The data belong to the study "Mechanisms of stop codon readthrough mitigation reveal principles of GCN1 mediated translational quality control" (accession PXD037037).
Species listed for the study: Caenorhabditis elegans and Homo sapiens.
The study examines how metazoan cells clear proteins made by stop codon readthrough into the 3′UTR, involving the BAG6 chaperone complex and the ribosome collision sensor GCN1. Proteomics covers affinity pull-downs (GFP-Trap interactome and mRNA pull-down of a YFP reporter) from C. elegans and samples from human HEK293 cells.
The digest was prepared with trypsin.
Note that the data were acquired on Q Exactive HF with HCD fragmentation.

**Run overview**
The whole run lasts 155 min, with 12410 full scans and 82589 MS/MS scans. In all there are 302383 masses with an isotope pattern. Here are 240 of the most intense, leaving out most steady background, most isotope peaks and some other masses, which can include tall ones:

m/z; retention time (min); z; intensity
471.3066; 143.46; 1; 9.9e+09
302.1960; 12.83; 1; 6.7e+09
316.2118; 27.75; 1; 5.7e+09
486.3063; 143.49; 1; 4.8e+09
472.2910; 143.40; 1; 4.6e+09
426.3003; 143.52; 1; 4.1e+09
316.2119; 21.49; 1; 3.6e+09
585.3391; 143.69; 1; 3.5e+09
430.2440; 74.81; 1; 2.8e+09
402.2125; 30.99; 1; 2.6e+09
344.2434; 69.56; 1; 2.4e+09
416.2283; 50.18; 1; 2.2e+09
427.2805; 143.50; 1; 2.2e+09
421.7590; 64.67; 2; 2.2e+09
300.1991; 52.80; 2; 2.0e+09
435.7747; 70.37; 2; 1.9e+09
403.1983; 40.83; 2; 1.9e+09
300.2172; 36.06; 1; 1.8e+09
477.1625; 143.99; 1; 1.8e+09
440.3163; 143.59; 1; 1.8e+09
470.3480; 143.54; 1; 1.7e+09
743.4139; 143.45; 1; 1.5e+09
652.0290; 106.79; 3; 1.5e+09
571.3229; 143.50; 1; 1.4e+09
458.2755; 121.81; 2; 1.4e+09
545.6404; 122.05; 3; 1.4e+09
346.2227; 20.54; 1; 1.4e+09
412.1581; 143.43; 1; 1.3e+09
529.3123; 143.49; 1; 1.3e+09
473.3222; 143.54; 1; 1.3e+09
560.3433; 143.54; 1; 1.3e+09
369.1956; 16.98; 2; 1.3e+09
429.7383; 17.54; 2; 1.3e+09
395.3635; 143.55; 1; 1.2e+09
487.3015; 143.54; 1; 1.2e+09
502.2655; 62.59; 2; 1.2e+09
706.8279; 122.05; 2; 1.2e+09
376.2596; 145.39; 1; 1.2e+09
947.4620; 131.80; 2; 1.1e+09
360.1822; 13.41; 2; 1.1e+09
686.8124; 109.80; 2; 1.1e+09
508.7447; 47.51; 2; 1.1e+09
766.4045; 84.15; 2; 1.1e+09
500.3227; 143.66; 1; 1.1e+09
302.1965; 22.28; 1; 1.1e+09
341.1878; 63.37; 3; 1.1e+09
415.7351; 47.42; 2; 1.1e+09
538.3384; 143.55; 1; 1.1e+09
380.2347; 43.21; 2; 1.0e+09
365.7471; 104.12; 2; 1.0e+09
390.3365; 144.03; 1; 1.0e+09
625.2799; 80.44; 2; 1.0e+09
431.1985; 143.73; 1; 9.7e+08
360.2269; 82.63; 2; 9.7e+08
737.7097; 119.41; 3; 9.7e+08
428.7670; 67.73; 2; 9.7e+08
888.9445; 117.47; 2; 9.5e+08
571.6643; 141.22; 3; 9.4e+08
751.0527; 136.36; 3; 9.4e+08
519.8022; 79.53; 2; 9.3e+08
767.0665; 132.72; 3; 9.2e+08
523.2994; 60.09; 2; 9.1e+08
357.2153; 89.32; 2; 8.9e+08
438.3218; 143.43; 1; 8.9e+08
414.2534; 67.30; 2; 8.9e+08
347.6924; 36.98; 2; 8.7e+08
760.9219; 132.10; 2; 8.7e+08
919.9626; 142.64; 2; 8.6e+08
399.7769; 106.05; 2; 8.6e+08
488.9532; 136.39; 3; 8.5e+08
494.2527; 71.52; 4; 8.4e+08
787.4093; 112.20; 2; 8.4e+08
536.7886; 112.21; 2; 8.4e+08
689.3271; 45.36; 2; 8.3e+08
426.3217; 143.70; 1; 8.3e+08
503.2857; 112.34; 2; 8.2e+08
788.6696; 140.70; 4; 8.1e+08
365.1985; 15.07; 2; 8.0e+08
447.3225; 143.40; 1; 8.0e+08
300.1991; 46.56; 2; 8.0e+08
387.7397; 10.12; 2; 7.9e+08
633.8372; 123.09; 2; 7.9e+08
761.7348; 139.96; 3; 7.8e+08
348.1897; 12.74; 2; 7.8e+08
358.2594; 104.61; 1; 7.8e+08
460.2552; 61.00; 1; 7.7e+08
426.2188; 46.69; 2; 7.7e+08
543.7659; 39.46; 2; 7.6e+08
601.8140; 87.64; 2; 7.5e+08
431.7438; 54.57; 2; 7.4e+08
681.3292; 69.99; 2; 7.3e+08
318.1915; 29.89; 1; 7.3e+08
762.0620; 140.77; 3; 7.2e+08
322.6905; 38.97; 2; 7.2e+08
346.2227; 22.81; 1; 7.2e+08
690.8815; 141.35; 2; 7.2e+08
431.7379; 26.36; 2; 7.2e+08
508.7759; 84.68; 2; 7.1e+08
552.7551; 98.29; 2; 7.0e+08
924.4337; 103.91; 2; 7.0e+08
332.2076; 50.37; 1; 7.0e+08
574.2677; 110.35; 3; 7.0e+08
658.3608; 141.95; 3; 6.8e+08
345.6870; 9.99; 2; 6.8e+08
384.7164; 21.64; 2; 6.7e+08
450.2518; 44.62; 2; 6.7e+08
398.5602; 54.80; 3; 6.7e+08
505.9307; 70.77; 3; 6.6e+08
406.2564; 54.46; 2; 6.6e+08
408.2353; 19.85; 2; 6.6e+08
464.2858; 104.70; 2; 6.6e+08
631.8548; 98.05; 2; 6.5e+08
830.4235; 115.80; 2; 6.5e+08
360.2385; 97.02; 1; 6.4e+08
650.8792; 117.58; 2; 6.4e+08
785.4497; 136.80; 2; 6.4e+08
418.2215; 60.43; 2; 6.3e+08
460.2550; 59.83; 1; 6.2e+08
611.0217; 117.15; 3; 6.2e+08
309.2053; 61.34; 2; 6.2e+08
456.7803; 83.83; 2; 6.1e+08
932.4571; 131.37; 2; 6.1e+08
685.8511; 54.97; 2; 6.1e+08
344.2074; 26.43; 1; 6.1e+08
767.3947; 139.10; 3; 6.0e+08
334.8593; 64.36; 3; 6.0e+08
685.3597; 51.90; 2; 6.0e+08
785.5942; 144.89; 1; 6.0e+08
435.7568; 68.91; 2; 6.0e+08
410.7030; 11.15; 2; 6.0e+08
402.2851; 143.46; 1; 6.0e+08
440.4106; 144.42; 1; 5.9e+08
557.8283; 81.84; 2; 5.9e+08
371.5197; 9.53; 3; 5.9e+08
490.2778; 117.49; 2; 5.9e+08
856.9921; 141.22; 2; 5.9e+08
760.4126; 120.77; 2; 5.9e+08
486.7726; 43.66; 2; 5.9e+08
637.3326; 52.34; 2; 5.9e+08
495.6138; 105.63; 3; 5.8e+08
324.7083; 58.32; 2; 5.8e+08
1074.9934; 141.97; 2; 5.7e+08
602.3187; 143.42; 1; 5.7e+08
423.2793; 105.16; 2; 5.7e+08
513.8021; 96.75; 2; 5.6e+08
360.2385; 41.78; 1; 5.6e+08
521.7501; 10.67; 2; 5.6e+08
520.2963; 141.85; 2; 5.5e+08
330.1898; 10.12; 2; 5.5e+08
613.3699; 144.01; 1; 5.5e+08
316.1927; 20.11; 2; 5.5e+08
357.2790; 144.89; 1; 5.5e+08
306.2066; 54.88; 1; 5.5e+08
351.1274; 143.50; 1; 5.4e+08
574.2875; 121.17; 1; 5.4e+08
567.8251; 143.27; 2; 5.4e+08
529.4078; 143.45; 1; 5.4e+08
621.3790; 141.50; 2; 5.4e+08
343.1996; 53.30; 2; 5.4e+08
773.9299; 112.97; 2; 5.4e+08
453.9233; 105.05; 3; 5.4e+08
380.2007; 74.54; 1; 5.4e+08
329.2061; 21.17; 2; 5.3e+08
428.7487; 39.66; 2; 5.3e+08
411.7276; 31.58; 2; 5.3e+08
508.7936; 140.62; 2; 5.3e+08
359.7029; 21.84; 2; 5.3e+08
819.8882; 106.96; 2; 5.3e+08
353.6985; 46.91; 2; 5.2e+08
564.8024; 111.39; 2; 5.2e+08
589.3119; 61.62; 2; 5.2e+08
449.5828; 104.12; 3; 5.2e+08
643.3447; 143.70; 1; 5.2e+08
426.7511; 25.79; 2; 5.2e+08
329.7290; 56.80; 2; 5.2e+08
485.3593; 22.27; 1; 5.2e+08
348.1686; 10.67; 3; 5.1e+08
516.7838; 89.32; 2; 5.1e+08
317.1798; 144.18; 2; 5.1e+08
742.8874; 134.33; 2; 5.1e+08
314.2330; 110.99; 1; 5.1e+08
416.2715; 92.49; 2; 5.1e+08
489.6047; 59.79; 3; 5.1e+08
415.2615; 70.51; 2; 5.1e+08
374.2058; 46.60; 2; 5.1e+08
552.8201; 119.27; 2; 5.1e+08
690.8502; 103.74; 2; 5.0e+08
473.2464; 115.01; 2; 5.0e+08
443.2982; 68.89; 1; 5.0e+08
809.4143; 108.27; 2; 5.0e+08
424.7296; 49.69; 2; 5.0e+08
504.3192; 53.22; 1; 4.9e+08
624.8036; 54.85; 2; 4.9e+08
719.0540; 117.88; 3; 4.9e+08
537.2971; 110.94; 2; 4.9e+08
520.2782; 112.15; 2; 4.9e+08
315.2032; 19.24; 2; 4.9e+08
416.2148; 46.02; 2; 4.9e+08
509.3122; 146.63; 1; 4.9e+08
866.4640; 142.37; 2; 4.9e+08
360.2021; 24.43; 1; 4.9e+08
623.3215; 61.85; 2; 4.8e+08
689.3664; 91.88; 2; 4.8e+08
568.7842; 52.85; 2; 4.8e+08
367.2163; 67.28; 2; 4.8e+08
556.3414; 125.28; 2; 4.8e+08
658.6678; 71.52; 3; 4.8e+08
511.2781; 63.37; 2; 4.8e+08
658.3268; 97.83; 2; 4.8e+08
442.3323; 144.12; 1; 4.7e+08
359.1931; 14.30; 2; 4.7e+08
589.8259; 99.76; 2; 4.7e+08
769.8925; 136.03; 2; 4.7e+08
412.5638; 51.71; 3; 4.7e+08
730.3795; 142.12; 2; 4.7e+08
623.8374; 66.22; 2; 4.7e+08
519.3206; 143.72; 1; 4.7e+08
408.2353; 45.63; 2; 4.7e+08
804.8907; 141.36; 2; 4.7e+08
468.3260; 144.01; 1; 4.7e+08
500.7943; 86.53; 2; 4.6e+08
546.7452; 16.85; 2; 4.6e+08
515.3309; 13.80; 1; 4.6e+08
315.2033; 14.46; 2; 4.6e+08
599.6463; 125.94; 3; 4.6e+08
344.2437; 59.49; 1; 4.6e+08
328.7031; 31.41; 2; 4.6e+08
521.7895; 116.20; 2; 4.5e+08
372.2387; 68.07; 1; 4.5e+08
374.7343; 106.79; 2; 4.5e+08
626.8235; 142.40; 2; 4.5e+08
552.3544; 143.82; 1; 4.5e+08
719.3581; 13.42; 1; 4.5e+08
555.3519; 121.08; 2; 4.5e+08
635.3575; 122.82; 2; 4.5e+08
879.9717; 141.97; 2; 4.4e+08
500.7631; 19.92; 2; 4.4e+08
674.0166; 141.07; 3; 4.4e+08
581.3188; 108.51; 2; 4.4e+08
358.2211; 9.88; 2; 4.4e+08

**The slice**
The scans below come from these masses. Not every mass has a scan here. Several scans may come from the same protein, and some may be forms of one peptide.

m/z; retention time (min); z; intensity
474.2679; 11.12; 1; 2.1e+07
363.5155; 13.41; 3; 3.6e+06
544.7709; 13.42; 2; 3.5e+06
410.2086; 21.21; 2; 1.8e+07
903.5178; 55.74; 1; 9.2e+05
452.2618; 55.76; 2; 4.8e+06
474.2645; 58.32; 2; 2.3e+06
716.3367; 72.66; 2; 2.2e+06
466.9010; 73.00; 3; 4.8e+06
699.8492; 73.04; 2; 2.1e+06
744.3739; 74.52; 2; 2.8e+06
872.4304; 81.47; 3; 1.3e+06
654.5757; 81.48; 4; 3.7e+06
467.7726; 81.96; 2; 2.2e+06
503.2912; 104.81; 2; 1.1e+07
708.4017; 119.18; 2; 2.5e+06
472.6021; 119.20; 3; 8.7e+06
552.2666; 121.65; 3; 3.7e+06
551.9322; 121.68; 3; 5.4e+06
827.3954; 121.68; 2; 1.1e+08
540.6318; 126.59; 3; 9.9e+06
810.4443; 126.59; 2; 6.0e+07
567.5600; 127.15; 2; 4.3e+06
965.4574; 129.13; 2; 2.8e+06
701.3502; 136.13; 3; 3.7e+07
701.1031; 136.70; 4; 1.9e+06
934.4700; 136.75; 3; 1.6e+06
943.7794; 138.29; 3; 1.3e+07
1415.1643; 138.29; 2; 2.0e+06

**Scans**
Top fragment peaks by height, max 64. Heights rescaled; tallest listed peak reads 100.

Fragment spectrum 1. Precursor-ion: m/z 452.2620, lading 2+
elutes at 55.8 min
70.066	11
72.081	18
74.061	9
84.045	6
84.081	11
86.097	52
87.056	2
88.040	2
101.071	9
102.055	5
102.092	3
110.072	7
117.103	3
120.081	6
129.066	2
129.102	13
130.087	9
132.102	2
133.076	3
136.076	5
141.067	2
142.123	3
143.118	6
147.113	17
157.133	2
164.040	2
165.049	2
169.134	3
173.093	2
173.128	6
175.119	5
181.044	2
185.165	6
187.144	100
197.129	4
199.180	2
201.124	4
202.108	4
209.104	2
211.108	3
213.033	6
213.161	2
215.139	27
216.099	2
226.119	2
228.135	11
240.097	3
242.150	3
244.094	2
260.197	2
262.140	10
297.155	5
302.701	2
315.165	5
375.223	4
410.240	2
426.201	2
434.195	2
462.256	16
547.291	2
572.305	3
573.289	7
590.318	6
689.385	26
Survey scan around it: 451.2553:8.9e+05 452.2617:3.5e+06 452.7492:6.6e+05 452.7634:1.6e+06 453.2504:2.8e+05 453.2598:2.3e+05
Candidates, best first:
#1 TLVQSLDK: firm, 99%
Labelled peaks: y1 147.113, y2 262.140, y3 375.223, y4 462.256, y5 590.318, y6 689.385, b2 215.139, y1-H2O 129.102, y1-NH3 130.087, y5-H2O 572.305, y5-NH3 573.289, b2-H2O 197.129, a1 74.061, a2 187.144, int SL-CO 173.128, int LV-CO 185.165, int SL 201.124, int LV 213.161, int QS 216.099, int VQ 228.135, int VQS-H2O 297.155, int VQS 315.165, immonium V 72.081, immonium Q-NH3 84.045, immonium K-NH3 84.081, immonium L/I 86.097, immonium D 88.040, immonium Q 101.071

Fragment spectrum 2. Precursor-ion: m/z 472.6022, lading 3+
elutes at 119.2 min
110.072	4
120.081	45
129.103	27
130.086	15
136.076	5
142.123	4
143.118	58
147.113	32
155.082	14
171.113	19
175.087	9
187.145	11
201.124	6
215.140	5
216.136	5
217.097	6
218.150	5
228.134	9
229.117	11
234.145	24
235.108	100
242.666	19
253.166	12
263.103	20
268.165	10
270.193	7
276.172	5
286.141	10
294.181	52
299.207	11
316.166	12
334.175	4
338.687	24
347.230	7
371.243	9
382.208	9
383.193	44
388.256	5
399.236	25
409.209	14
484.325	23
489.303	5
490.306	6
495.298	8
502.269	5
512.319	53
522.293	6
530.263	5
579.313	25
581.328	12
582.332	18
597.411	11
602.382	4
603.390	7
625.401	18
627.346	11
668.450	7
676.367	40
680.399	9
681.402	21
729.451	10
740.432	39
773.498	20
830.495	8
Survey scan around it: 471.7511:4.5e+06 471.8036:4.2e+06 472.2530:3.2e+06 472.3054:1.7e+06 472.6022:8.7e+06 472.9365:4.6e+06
Candidates, best first:
#1 IRELLDPGLDFK: firm, 99%
Labelled peaks: y1 147.113, y2 294.181, y3 409.209, y4 522.293, y5 579.313, y6 676.367, y6^2+ 338.687, b2 270.193, b3 399.236, b4 512.319, b5 625.401, b6 740.432, y1-H2O 129.103, y1-NH3 130.086, y2-H2O 276.172, b2-NH3 253.166, b3-NH3 382.208, b4-NH3 495.298, a3 371.243, a4 484.325, a5 597.411, int PGL 268.165, int GLD 286.141, int LDPG 383.193, int PGLDF 530.263, immonium F 120.081

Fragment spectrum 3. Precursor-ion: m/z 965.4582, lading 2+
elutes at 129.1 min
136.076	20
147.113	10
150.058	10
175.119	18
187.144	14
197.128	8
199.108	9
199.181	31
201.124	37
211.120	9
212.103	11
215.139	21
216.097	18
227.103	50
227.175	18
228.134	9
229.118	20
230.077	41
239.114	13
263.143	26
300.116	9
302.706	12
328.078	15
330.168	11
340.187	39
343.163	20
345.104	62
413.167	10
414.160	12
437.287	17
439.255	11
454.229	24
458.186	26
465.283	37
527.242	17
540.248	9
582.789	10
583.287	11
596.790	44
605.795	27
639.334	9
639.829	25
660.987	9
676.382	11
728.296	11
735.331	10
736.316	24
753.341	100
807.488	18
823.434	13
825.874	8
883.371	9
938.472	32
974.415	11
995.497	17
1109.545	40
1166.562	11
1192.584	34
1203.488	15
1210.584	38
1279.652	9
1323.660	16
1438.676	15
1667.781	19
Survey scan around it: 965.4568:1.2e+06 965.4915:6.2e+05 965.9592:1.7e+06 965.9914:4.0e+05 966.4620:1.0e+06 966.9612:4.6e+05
Candidates, best first: none found

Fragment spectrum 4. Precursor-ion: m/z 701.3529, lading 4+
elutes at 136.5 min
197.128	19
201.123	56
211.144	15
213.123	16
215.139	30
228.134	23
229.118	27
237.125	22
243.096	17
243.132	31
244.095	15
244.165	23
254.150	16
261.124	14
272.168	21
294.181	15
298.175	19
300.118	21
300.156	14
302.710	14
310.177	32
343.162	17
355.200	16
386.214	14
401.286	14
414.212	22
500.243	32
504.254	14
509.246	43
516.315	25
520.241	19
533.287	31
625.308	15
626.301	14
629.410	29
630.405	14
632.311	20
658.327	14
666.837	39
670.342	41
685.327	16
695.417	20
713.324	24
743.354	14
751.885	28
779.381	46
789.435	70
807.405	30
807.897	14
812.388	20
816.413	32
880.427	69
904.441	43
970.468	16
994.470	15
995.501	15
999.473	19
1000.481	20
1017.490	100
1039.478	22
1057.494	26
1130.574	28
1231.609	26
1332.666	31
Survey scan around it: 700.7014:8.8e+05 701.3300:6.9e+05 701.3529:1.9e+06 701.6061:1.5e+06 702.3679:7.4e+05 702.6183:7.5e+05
Candidates, best first:
#1 SPLYDHVSASLEGITTIHTFQQSNR via the M+1 peak: firm, 99%
Labelled peaks: y4 504.254, y5 632.311, y6 779.381, y7 880.427, y8 1017.490, y8^2+ 509.246, y9 1130.574, y10 1231.609, y11 1332.666, y11^2+ 666.837, y13^2+ 751.885, y14^2+ 816.413, y18^2+ 995.501, b3 298.175, b6 713.324, b7 812.388, b9 970.468, b10 1057.494, y8-H2O 999.473, y8-H2O^2+ 500.243, y11-NH3^2+ 658.327, y14-H2O^2+ 807.405, y14-NH3^2+ 807.897, b10-H2O 1039.478, b10-H2O^2+ 520.241, a6 685.327, int IT-H2O 197.128, int SL 201.123, int PL 211.144, int IT 215.139, int LE 243.132, int LEG 300.156, y8-H2O isotope 1000.481

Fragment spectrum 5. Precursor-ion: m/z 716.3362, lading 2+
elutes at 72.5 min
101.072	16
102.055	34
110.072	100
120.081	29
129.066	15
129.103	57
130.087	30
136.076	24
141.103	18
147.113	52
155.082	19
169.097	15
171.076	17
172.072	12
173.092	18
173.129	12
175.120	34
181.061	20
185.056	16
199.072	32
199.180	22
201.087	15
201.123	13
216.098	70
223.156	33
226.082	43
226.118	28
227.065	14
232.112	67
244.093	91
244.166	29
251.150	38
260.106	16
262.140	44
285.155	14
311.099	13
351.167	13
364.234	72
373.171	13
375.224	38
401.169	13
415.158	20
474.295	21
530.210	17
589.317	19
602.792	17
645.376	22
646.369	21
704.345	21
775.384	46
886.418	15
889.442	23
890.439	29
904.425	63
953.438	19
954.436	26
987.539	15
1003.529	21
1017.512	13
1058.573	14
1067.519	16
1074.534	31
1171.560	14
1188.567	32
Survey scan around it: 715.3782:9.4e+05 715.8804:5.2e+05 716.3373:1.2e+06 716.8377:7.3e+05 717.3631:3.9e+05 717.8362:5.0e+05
Candidates, best first:
#1 NENGLEADDVIDK: firm, 99%
Labelled peaks: y1 147.113, y2 262.140, y3 375.224, y4 474.295, y5 589.317, y6 704.345, y7 775.384, y8 904.425, y9 1017.512, y10 1074.534, y11 1188.567, b2 244.093, b4 415.158, y1-H2O 129.103, y1-NH3 130.087, y8-H2O 886.418, y11-NH3 1171.560, b2-H2O 226.082, b2-NH3 227.065, a2 216.098, int NGL 285.155, int ADDV 401.169, immonium E 102.055

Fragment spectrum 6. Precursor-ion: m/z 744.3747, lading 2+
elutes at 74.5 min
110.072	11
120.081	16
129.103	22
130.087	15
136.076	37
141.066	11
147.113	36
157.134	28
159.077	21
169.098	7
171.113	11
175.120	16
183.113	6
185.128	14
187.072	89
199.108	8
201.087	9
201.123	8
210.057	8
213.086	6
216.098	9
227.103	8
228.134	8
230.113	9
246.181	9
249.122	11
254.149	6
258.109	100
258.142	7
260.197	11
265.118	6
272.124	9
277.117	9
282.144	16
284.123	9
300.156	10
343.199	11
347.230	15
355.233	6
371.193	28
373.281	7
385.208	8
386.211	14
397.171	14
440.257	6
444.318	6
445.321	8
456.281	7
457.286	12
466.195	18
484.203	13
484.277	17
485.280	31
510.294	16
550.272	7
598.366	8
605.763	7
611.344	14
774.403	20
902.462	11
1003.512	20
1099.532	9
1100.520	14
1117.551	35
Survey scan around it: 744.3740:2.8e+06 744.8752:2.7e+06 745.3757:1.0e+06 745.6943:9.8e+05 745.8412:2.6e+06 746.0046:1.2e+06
Candidates, best first:
#1 GEAINTQYTYTVK: firm, 99%
Labelled peaks: y1 147.113, y2 246.181, y3 347.230, y4 510.294, y5 611.344, y6 774.403, y7 902.462, y8 1003.512, y9 1117.551, b2 187.072, b3 258.109, b4 371.193, y1-H2O 129.103, y1-NH3 130.087, y9-NH3 1100.520, y9-H2O^2+ 550.272, a2 159.077, a3 230.113, a4 343.199, int AI-CO 157.134, int TV-H2O 183.113, int AI 185.128, int EA 201.087, int TV 201.123, int NT 216.098, int IN 228.134, int YT 265.118, immonium Y 136.076

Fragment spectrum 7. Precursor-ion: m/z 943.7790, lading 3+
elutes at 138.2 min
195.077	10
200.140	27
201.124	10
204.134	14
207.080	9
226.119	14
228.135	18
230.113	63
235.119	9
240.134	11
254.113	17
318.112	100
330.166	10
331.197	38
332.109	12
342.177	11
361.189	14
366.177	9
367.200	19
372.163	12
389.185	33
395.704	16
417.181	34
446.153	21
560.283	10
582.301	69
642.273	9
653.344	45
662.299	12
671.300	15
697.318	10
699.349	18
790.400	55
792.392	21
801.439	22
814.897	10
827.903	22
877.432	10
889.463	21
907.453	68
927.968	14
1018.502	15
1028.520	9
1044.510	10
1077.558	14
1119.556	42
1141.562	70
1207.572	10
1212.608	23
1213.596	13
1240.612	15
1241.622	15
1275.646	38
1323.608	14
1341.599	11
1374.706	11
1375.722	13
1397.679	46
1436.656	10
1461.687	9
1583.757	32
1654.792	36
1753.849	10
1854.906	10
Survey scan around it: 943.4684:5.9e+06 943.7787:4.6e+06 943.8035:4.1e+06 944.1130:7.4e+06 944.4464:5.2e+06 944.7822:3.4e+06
Candidates, best first:
#1 [Acetyl]-M[Oxidation]QVNSEDITVAWGQAPHPLDSQYGK: firm, 99%
Labelled peaks: y2 204.134, y3 367.200, y6 697.318, y8 907.453, y9 1044.510, y10 1141.562, y11 1212.608, y13 1397.679, y13^2+ 699.349, y14 1583.757, y14^2+ 792.392, y15 1654.792, y15^2+ 827.903, y16 1753.849, y16^2+ 877.432, y17 1854.906, y17^2+ 927.968, b2 318.112, b3 417.181, y12-NH3 1323.608, b2-CH4SO 254.113, a3 389.185, int QV-CO 200.140, int TV 201.124, int QV 228.135, int PH 235.119, int DIT 330.166, int SED 332.109, int QVN 342.177, int NSED 446.153, int PHPLD 560.283
Further peaks fit a co-eluting peptide: TQIDSTQHEVDSLVGVTEVHAPFYR [z=3] - b2 230.113, y4 582.301, y5 653.344, y6 790.400, y7 889.463, y9 1119.556, y11 1275.646, b12 1341.599

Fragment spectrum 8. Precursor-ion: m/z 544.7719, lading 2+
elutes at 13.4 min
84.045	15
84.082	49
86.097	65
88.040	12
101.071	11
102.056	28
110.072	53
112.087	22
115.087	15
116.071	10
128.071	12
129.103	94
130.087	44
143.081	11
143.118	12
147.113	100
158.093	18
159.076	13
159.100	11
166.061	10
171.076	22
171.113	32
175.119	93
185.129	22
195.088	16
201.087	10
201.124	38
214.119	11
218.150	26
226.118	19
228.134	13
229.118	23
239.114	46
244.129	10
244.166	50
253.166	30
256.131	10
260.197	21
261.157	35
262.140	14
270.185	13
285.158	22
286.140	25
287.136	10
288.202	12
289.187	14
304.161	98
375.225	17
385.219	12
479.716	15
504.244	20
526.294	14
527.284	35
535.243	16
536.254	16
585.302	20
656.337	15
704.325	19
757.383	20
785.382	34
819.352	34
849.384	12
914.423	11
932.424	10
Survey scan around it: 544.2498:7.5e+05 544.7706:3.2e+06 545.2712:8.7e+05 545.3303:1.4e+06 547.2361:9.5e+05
Candidates, best first:
#1 LRDAEAEER: firm, 98%
Labelled peaks: y1 175.119, y2 304.161, y4 504.244, y6 704.325, y7 819.352, b3 385.219, b5 585.302, b6 656.337, b7 785.382, b8 914.423, y1-NH3 158.093, y2-NH3 287.136, y8-NH3^2+ 479.716, b2-NH3 253.166, a7 757.383, p-NH3^2+ 536.254, immonium E-H2O 84.045, immonium L/I 86.097, immonium D 88.040, immonium E 102.056, immonium R-NH3 112.087

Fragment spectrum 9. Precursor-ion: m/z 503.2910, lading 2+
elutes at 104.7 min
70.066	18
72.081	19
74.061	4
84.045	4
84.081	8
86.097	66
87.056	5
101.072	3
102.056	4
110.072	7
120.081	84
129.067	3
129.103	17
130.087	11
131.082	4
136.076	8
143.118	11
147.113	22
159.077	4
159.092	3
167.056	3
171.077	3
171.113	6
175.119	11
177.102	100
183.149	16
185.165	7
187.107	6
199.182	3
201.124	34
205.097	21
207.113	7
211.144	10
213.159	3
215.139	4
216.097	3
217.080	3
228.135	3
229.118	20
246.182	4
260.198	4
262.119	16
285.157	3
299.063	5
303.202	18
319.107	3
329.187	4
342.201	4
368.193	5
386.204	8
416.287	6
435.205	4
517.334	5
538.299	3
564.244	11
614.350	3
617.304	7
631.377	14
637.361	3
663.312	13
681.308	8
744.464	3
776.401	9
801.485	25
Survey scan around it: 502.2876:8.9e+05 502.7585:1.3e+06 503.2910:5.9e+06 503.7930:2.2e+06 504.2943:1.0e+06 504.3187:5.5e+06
Candidates, best first:
#1 GFGLNTIGVK: firm, 99%
Labelled peaks: y1 147.113, y2 246.182, y3 303.202, y4 416.287, y5 517.334, y6 631.377, y7 744.464, y8 801.485, b2 205.097, b3 262.119, y1-H2O 129.103, y1-NH3 130.087, y6-NH3 614.350, a2 177.102, int GL-CO 143.118, int GL 171.113, int TI 215.139, int NT 216.097, int LN 228.135, int GLN 285.157, int GLNT 386.204, immonium V 72.081, immonium T 74.061, immonium K-NH3 84.081, immonium L/I 86.097, immonium N 87.056, immonium F 120.081

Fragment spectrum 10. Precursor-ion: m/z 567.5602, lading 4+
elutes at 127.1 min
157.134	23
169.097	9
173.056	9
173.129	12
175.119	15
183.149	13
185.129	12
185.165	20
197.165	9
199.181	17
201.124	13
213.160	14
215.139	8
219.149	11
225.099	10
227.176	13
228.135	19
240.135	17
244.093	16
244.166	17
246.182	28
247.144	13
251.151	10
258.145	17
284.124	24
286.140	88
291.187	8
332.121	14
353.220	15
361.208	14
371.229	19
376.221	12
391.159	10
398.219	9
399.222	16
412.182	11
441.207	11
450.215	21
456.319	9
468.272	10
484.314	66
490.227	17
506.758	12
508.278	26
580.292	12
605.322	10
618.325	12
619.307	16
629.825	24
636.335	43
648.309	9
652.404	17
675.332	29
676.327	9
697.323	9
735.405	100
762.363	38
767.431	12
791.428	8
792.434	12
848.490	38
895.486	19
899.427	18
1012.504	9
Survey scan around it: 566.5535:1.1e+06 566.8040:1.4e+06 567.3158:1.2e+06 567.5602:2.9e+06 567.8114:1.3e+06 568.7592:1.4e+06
Candidates, best first:
#1 KLELPADQIVFLHSPSDTQK via the M+1 peak: firm, 99%
Labelled peaks: y3 376.221, y6 675.332, y7 762.363, y8 899.427, y8^2+ 450.215, y9 1012.504, y9^2+ 506.758, y10^2+ 580.292, y11^2+ 629.825, b3 371.229, b4 484.314, b5^2+ 291.187, b6 652.404, b7 767.431, b8 895.486, y2-NH3 258.145, y8-H2O^2+ 441.207, b3-H2O 353.220, a4 456.319, int PAD 284.124, int FLH 398.219, int PADQ 412.182

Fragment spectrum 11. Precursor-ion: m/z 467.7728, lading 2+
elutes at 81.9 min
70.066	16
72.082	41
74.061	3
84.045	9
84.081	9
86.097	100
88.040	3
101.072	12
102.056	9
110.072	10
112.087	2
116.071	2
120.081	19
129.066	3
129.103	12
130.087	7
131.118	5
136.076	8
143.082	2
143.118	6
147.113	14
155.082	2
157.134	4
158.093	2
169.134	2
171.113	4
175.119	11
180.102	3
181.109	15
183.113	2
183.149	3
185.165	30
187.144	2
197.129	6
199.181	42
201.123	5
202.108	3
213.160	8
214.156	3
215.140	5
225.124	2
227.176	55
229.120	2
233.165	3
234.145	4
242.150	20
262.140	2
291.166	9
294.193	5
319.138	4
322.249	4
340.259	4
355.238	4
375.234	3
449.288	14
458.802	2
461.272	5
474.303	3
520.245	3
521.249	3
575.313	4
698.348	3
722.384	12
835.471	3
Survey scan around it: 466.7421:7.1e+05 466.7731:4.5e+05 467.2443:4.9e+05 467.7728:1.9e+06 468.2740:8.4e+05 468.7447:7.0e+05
Candidates, best first:
#1 VLFNGIGSK: firm, 99%
Labelled peaks: y1 147.113, y2 234.145, y3 291.166, y5 461.272, y6 575.313, y7 722.384, y8 835.471, b2 213.160, y1-H2O 129.103, y1-NH3 130.087, a2 185.165, int GI-CO 143.118, int GI 171.113, int FNG 319.138, immonium V 72.082, immonium K-NH3 84.081, immonium L/I 86.097, immonium F 120.081

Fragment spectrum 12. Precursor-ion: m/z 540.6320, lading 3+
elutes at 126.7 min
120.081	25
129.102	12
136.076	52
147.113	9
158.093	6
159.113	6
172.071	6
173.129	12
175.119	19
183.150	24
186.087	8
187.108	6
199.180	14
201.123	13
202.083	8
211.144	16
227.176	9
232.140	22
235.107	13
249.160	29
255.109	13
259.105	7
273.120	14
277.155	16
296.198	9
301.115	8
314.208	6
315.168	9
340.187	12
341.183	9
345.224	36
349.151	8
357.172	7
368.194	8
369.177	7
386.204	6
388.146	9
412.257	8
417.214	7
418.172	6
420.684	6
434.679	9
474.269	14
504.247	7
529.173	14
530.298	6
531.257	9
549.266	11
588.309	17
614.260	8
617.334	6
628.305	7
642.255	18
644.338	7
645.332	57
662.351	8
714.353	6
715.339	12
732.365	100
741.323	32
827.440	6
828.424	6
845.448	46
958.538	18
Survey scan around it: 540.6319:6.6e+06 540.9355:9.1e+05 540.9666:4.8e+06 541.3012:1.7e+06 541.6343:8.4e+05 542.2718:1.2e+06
Candidates, best first:
#1 LYANSILLSGNEIGR: firm, 99%
Labelled peaks: y1 175.119, y2 232.140, y3 345.224, y4 474.269, y5 588.309, y6 645.332, y7 732.365, y8 845.448, y9 958.538, b2 277.155, b5 549.266, b6 662.351, y1-NH3 158.093, y6-NH3 628.305, y7-H2O 714.353, y7-NH3 715.339, y8-H2O 827.440, y8-NH3 828.424, b5-H2O 531.257, b6-H2O 644.338, a2 249.160, int GN 172.071, int SI-CO 173.129, int AN 186.087, int IL-CO 199.180, int SI 201.123, int NS 202.083, int IL 227.176, int YA 235.107, int ANS-H2O 255.109, int SGN 259.105, int ANS 273.120, int SIL-H2O 296.198, int GNE 301.115, int SIL 314.208, int NSI 315.168, int YAN 349.151, int ANSI 386.204, int SGNE 388.146, immonium Y 136.076

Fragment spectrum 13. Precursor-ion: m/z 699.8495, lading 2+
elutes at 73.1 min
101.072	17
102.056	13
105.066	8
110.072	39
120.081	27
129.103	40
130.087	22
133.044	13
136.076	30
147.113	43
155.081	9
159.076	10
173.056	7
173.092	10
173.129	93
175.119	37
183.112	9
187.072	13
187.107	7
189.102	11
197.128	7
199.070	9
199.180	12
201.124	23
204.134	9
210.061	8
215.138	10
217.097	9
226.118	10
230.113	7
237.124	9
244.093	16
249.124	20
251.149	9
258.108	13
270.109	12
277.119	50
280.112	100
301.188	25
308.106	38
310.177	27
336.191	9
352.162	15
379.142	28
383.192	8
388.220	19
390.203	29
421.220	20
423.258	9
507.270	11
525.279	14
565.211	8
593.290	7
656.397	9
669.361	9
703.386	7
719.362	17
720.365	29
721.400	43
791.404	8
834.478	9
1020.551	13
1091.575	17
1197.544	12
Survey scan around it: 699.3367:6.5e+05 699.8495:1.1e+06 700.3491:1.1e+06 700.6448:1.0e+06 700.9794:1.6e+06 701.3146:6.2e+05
Candidates, best first:
#1 C[Carbamidomethyl]FAGEIPVHSPGK: firm, 99%
Labelled peaks: y1 147.113, y2 204.134, y3 301.188, y4 388.220, y5 525.279, y7 721.400, y8 834.478, y10 1020.551, y11 1091.575, b2 308.106, b3 379.142, b5 565.211, y1-H2O 129.103, y1-NH3 130.087, y2-NH3 187.107, y5-H2O 507.270, y7-H2O 703.386, a1 133.044, a2 280.112, int AGE 258.108, int PVHS 421.220, immonium E 102.056, immonium H 110.072, immonium F 120.081

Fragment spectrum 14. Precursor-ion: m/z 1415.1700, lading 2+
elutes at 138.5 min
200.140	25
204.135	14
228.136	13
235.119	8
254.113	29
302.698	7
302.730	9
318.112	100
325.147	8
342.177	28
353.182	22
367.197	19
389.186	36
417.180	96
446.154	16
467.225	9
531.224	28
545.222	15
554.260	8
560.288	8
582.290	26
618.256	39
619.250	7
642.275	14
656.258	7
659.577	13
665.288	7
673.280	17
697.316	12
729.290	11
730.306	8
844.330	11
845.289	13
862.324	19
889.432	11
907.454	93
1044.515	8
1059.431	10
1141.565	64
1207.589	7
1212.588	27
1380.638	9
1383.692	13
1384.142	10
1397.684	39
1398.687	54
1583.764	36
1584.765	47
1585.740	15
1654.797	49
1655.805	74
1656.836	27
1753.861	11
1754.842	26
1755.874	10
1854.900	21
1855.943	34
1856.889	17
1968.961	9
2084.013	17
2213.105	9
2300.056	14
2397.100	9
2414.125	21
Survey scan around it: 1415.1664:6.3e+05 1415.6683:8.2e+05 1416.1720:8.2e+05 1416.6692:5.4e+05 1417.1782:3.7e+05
The same neutral mass as scan 7, in a different charge state and at about the same time. Recurring here: scan 7's y8, y9, y10, y13, y14, y15, y16 and y17.
Candidates, best first:
#1 [Acetyl]-M[Oxidation]QVNSEDITVAWGQAPHPLDSQYGK: firm, 99%
Labelled peaks: y2 204.135, y3 367.197, y5 582.290, y6 697.316, y8 907.454, y9 1044.515, y10 1141.565, y13 1397.684, y14 1583.764, y15 1654.797, y16 1753.861, y17 1854.900, b2 318.112, b3 417.180, b4 531.224, b5 618.256, b7 862.324, b2-CH4SO 254.113, b3-CH4SO 353.182, b4-CH4SO 467.225, b5-CH4SO 554.260, b6-H2O 729.290, b9-NH3 1059.431, a3 389.186, int QV-CO 200.140, int QV 228.136, int PH 235.119, int QVN 342.177, int NSED 446.154, y13 isotope 1398.687, y14 isotope 1584.765, y15 isotope 1655.805

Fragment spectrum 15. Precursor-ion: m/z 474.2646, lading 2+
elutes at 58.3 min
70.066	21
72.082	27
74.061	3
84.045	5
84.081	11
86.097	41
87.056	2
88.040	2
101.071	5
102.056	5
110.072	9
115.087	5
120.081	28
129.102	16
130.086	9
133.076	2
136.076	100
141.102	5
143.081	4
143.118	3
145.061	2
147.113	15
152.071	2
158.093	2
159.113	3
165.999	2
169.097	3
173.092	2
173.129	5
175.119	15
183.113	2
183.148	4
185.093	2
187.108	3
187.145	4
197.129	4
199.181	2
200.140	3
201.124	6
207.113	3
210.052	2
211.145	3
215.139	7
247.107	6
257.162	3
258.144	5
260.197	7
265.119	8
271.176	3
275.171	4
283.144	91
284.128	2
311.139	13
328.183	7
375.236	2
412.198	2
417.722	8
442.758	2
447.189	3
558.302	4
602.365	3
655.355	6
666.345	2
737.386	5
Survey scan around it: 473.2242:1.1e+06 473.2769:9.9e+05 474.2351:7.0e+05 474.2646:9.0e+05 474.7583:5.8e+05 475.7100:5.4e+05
Candidates, best first:
#1 LPADYIQK: firm, 99%
Labelled peaks: y1 147.113, y2 275.171, y5 666.345, y6 737.386, y7^2+ 417.722, b2 211.145, y1-H2O 129.102, y1-NH3 130.086, y2-H2O 257.162, y2-NH3 258.144, a2 183.148, int PADY 447.189, immonium P 70.066, immonium Q-NH3 84.045, immonium K-NH3 84.081, immonium L/I 86.097, immonium D 88.040, immonium Q 101.071, immonium Y 136.076

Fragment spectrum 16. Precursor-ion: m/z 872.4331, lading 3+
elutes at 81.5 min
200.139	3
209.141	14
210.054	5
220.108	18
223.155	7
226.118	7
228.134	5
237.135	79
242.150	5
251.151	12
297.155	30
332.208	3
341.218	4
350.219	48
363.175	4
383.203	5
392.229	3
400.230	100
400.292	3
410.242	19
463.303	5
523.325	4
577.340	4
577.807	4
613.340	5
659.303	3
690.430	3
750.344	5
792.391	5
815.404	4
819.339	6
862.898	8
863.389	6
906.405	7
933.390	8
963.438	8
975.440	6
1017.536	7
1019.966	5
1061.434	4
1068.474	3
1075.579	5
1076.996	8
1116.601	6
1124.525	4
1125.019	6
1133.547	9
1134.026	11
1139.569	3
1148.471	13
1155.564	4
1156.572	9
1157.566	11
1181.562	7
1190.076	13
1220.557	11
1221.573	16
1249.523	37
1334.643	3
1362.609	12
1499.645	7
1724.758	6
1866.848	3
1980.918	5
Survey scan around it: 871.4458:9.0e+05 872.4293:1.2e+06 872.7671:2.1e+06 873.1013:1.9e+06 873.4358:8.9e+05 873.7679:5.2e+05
Candidates, best first:
#1 VHLLNLNSPQHITSQNC[Carbamidomethyl]SGDPQR: firm, 99%
Labelled peaks: y3 400.230, y6 659.303, y7 819.339, y8 933.390, y9 1061.434, y10 1148.471, y11 1249.523, y12 1362.609, y13 1499.645, y13^2+ 750.344, y15 1724.758, y15^2+ 862.898, y16^2+ 906.405, y17^2+ 963.438, y18^2+ 1019.966, y19^2+ 1076.996, y20^2+ 1133.547, y21^2+ 1190.076, b2 237.135, b3 350.219, b4 463.303, b5 577.340, b6 690.430, b10 1116.601, y3-NH3 383.203, y19-NH3^2+ 1068.474, y20-H2O^2+ 1124.525, y20-NH3^2+ 1125.019, y21-NH3^2+ 1181.562, b3-H2O 332.208, a2 209.141, int LN-CO 200.139, int HL-CO 223.155, int PQ 226.118, int LN 228.134, int HL 251.151, int LLN 341.218, int PQH 363.175

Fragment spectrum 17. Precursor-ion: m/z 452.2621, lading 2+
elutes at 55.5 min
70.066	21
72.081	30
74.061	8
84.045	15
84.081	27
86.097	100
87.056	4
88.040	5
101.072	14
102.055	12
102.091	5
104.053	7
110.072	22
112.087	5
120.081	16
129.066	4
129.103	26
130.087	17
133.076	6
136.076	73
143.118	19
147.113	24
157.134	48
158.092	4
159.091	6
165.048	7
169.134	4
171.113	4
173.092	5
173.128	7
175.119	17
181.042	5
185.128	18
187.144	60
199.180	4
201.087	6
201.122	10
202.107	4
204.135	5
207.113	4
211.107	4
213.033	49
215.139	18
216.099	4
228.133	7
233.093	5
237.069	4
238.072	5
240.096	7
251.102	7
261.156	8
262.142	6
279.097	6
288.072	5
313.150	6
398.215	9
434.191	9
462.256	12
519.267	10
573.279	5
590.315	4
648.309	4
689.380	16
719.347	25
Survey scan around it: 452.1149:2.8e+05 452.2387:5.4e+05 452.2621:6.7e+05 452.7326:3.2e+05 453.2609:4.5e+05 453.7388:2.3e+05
Same precursor as scan 1 and at about the same time. The peaks in common include scan 1's b2, y1, y2, y4, y5 and y6.
Candidates, best first:
#1 TLVQSLDK: firm, 99%
Labelled peaks: y1 147.113, y2 262.142, y4 462.256, y5 590.315, y6 689.380, b2 215.139, y1-H2O 129.103, y1-NH3 130.087, y5-NH3 573.279, a1 74.061, a2 187.144, immonium V 72.081, immonium Q-NH3 84.045, immonium K-NH3 84.081, immonium L/I 86.097, immonium D 88.040, immonium Q 101.072

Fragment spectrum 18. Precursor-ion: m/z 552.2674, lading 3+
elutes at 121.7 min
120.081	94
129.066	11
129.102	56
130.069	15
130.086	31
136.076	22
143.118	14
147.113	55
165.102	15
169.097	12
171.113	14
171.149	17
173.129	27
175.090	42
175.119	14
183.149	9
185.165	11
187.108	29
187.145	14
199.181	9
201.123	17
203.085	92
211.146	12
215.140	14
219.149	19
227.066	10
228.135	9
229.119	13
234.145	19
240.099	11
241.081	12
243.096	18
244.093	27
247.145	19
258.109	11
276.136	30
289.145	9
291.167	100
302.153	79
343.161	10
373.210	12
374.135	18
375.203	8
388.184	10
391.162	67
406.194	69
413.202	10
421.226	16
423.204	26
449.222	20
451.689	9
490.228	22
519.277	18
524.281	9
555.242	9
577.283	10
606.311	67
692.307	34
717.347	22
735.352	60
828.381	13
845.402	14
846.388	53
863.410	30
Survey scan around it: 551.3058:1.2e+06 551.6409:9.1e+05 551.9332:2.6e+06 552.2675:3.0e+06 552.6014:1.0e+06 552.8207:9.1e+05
Candidates, best first:
#1 MAVFQDVQESIDGSK via the M+1 peak: firm, 99%
Labelled peaks: y1 147.113, y2 234.145, y3 291.167, y4 406.194, y5 519.277, y6 606.311, y7 735.352, y8 863.410, b2 203.085, b3 302.153, b4 449.222, b5 577.283, b6 692.307, y1-H2O 129.102, y1-NH3 130.086, y4-H2O 388.184, y7-H2O 717.347, y8-H2O 845.402, y8-NH3 846.388, y8-H2O^2+ 423.204, a2 175.090, a4 421.226, int AV-CO 143.118, int AV 171.113, int SI-CO 173.129, int SI 201.123, int VF-CO 219.149, int VQ 228.135, int ID 229.119, int QE-H2O 240.099, int QD 244.093, int VF 247.145, int QE 258.109, int FQ 276.136, int QDV 343.161, int VFQ 375.203, int FQD 391.162, int VFQD 490.228, immonium F 120.081

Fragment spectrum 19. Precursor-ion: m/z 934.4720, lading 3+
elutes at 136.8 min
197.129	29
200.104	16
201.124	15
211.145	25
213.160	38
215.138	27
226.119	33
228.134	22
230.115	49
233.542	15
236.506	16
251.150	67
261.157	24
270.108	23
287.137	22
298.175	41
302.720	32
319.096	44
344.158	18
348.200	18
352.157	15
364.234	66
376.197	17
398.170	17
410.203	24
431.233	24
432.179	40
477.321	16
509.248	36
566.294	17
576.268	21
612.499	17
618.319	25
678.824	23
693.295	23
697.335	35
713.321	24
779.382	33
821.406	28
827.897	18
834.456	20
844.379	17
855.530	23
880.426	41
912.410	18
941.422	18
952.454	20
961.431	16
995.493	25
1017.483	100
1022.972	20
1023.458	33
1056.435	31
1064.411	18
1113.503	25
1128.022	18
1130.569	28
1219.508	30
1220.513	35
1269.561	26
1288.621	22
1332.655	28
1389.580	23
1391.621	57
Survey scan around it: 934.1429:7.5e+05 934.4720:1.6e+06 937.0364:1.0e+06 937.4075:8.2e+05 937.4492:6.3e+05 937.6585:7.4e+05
Candidates, best first:
#1 SPLYDHVSASLEGITTIHTFQQSNR: good, 90%
Labelled peaks: y3 376.197, y6 779.382, y7 880.426, y8 1017.483, y8^2+ 509.248, y9 1130.569, y11 1332.655, y18^2+ 995.493, b3 298.175, b5 576.268, b6 713.321, b13^2+ 678.824, b9-H2O 952.454, int QQS 344.158

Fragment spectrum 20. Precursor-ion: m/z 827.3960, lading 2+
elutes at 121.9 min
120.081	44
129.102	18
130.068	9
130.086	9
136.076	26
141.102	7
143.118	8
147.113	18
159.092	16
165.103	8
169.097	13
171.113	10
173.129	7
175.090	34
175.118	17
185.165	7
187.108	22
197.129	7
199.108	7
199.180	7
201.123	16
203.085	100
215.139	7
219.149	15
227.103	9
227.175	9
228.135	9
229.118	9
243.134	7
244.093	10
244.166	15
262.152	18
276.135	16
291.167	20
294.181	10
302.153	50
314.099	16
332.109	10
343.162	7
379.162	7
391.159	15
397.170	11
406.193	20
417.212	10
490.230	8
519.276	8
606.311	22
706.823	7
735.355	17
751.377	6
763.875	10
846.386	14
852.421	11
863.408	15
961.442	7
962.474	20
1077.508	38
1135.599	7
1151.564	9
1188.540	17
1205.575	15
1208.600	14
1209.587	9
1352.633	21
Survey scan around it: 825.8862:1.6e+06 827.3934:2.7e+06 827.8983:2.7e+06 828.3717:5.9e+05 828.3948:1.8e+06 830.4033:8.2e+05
Candidates, best first:
#1 MAVFQDVQESIDGSK: firm, 99%
Labelled peaks: y1 147.113, y3 291.167, y4 406.193, y5 519.276, y6 606.311, y7 735.355, y8 863.408, y9 962.474, y10 1077.508, y11 1205.575, y12 1352.633, b2 203.085, b3 302.153, y1-H2O 129.102, y1-NH3 130.086, y8-NH3 846.386, y11-NH3 1188.540, a2 175.090, int AV-CO 143.118, int AV 171.113, int SI-CO 173.129, int SI 201.123, int VQ 228.135, int ID 229.118, int QD 244.093, int FQ 276.135, int QDV 343.162, int FQD 391.159, int VFQD 490.230, immonium F 120.081

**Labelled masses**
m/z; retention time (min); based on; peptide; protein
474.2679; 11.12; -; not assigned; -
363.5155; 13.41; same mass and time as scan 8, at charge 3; LRDAEAEER; hxk-2
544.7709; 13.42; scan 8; LRDAEAEER; hxk-2
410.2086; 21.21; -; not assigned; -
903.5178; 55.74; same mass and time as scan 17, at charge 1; TLVQSLDK; mrp-5
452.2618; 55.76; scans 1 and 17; TLVQSLDK; mrp-5
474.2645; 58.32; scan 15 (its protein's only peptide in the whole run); LPADYIQK; C44B7.7 (rests on one peptide)
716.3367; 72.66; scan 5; NENGLEADDVIDK; hat-1
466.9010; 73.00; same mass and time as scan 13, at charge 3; C[Carbamidomethyl]FAGEIPVHSPGK; Protein Skeletor (Q93535)
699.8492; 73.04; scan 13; C[Carbamidomethyl]FAGEIPVHSPGK; Protein Skeletor (Q93535)
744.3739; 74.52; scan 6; GEAINTQYTYTVK; gop-3
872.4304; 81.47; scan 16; VHLLNLNSPQHITSQNC[Carbamidomethyl]SGDPQR; Protein Skeletor (Q93535)
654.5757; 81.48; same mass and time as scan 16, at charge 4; VHLLNLNSPQHITSQNC[Carbamidomethyl]SGDPQR; Protein Skeletor (Q93535)
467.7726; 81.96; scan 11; VLFNGIGSK; hxk-2
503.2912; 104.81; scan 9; GFGLNTIGVK; gop-3
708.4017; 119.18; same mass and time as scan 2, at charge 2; IRELLDPGLDFK; hxk-2
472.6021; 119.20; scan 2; IRELLDPGLDFK; hxk-2
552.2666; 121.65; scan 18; MAVFQDVQESIDGSK via the M+1 peak; Protein Skeletor (Q93535)
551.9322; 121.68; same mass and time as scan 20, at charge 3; MAVFQDVQESIDGSK; Protein Skeletor (Q93535)
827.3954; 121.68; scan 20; MAVFQDVQESIDGSK; Protein Skeletor (Q93535)
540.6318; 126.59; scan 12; LYANSILLSGNEIGR; F-ATPase gamma subunit (Q95XJ0)
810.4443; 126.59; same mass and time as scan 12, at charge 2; LYANSILLSGNEIGR; F-ATPase gamma subunit (Q95XJ0)
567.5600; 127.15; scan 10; KLELPADQIVFLHSPSDTQK via the M+1 peak; algn-2
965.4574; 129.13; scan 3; not assigned; -
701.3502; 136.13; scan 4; SPLYDHVSASLEGITTIHTFQQSNR via the M+1 peak; mrp-5
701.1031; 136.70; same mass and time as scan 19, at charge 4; SPLYDHVSASLEGITTIHTFQQSNR; mrp-5
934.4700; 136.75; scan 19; SPLYDHVSASLEGITTIHTFQQSNR; mrp-5
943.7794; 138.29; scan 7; [Acetyl]-M[Oxidation]QVNSEDITVAWGQAPHPLDSQYGK; Protein Skeletor (Q93535)
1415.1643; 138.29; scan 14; [Acetyl]-M[Oxidation]QVNSEDITVAWGQAPHPLDSQYGK; Protein Skeletor (Q93535)

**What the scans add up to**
- Scans 1, 4, 17 and 19: 2 peptides of Multidrug resistance-associated protein 5 (mrp-5, G5EE72). These scans cover residues 971-995 and 1234-1241 of its 1427 residues.
- Scans 2, 8 and 11: 3 peptides of Phosphotransferase (hxk-2, Q9XU15). These scans cover residues 347-355, 456-467 and 505-513 of its 552 residues.
- Scans 6 and 9: 2 peptides of SAM50-like protein gop-3 (gop-3, P46576). These scans cover residues 130-142 and 323-332 of its 434 residues.
- Scans 7, 13, 14, 16, 18 and 20: 4 peptides of Protein Skeletor (CELE_F20D1.3, Q93535). These scans cover residues 1-25, 28-42, 76-88 and 225-247 of its 463 residues.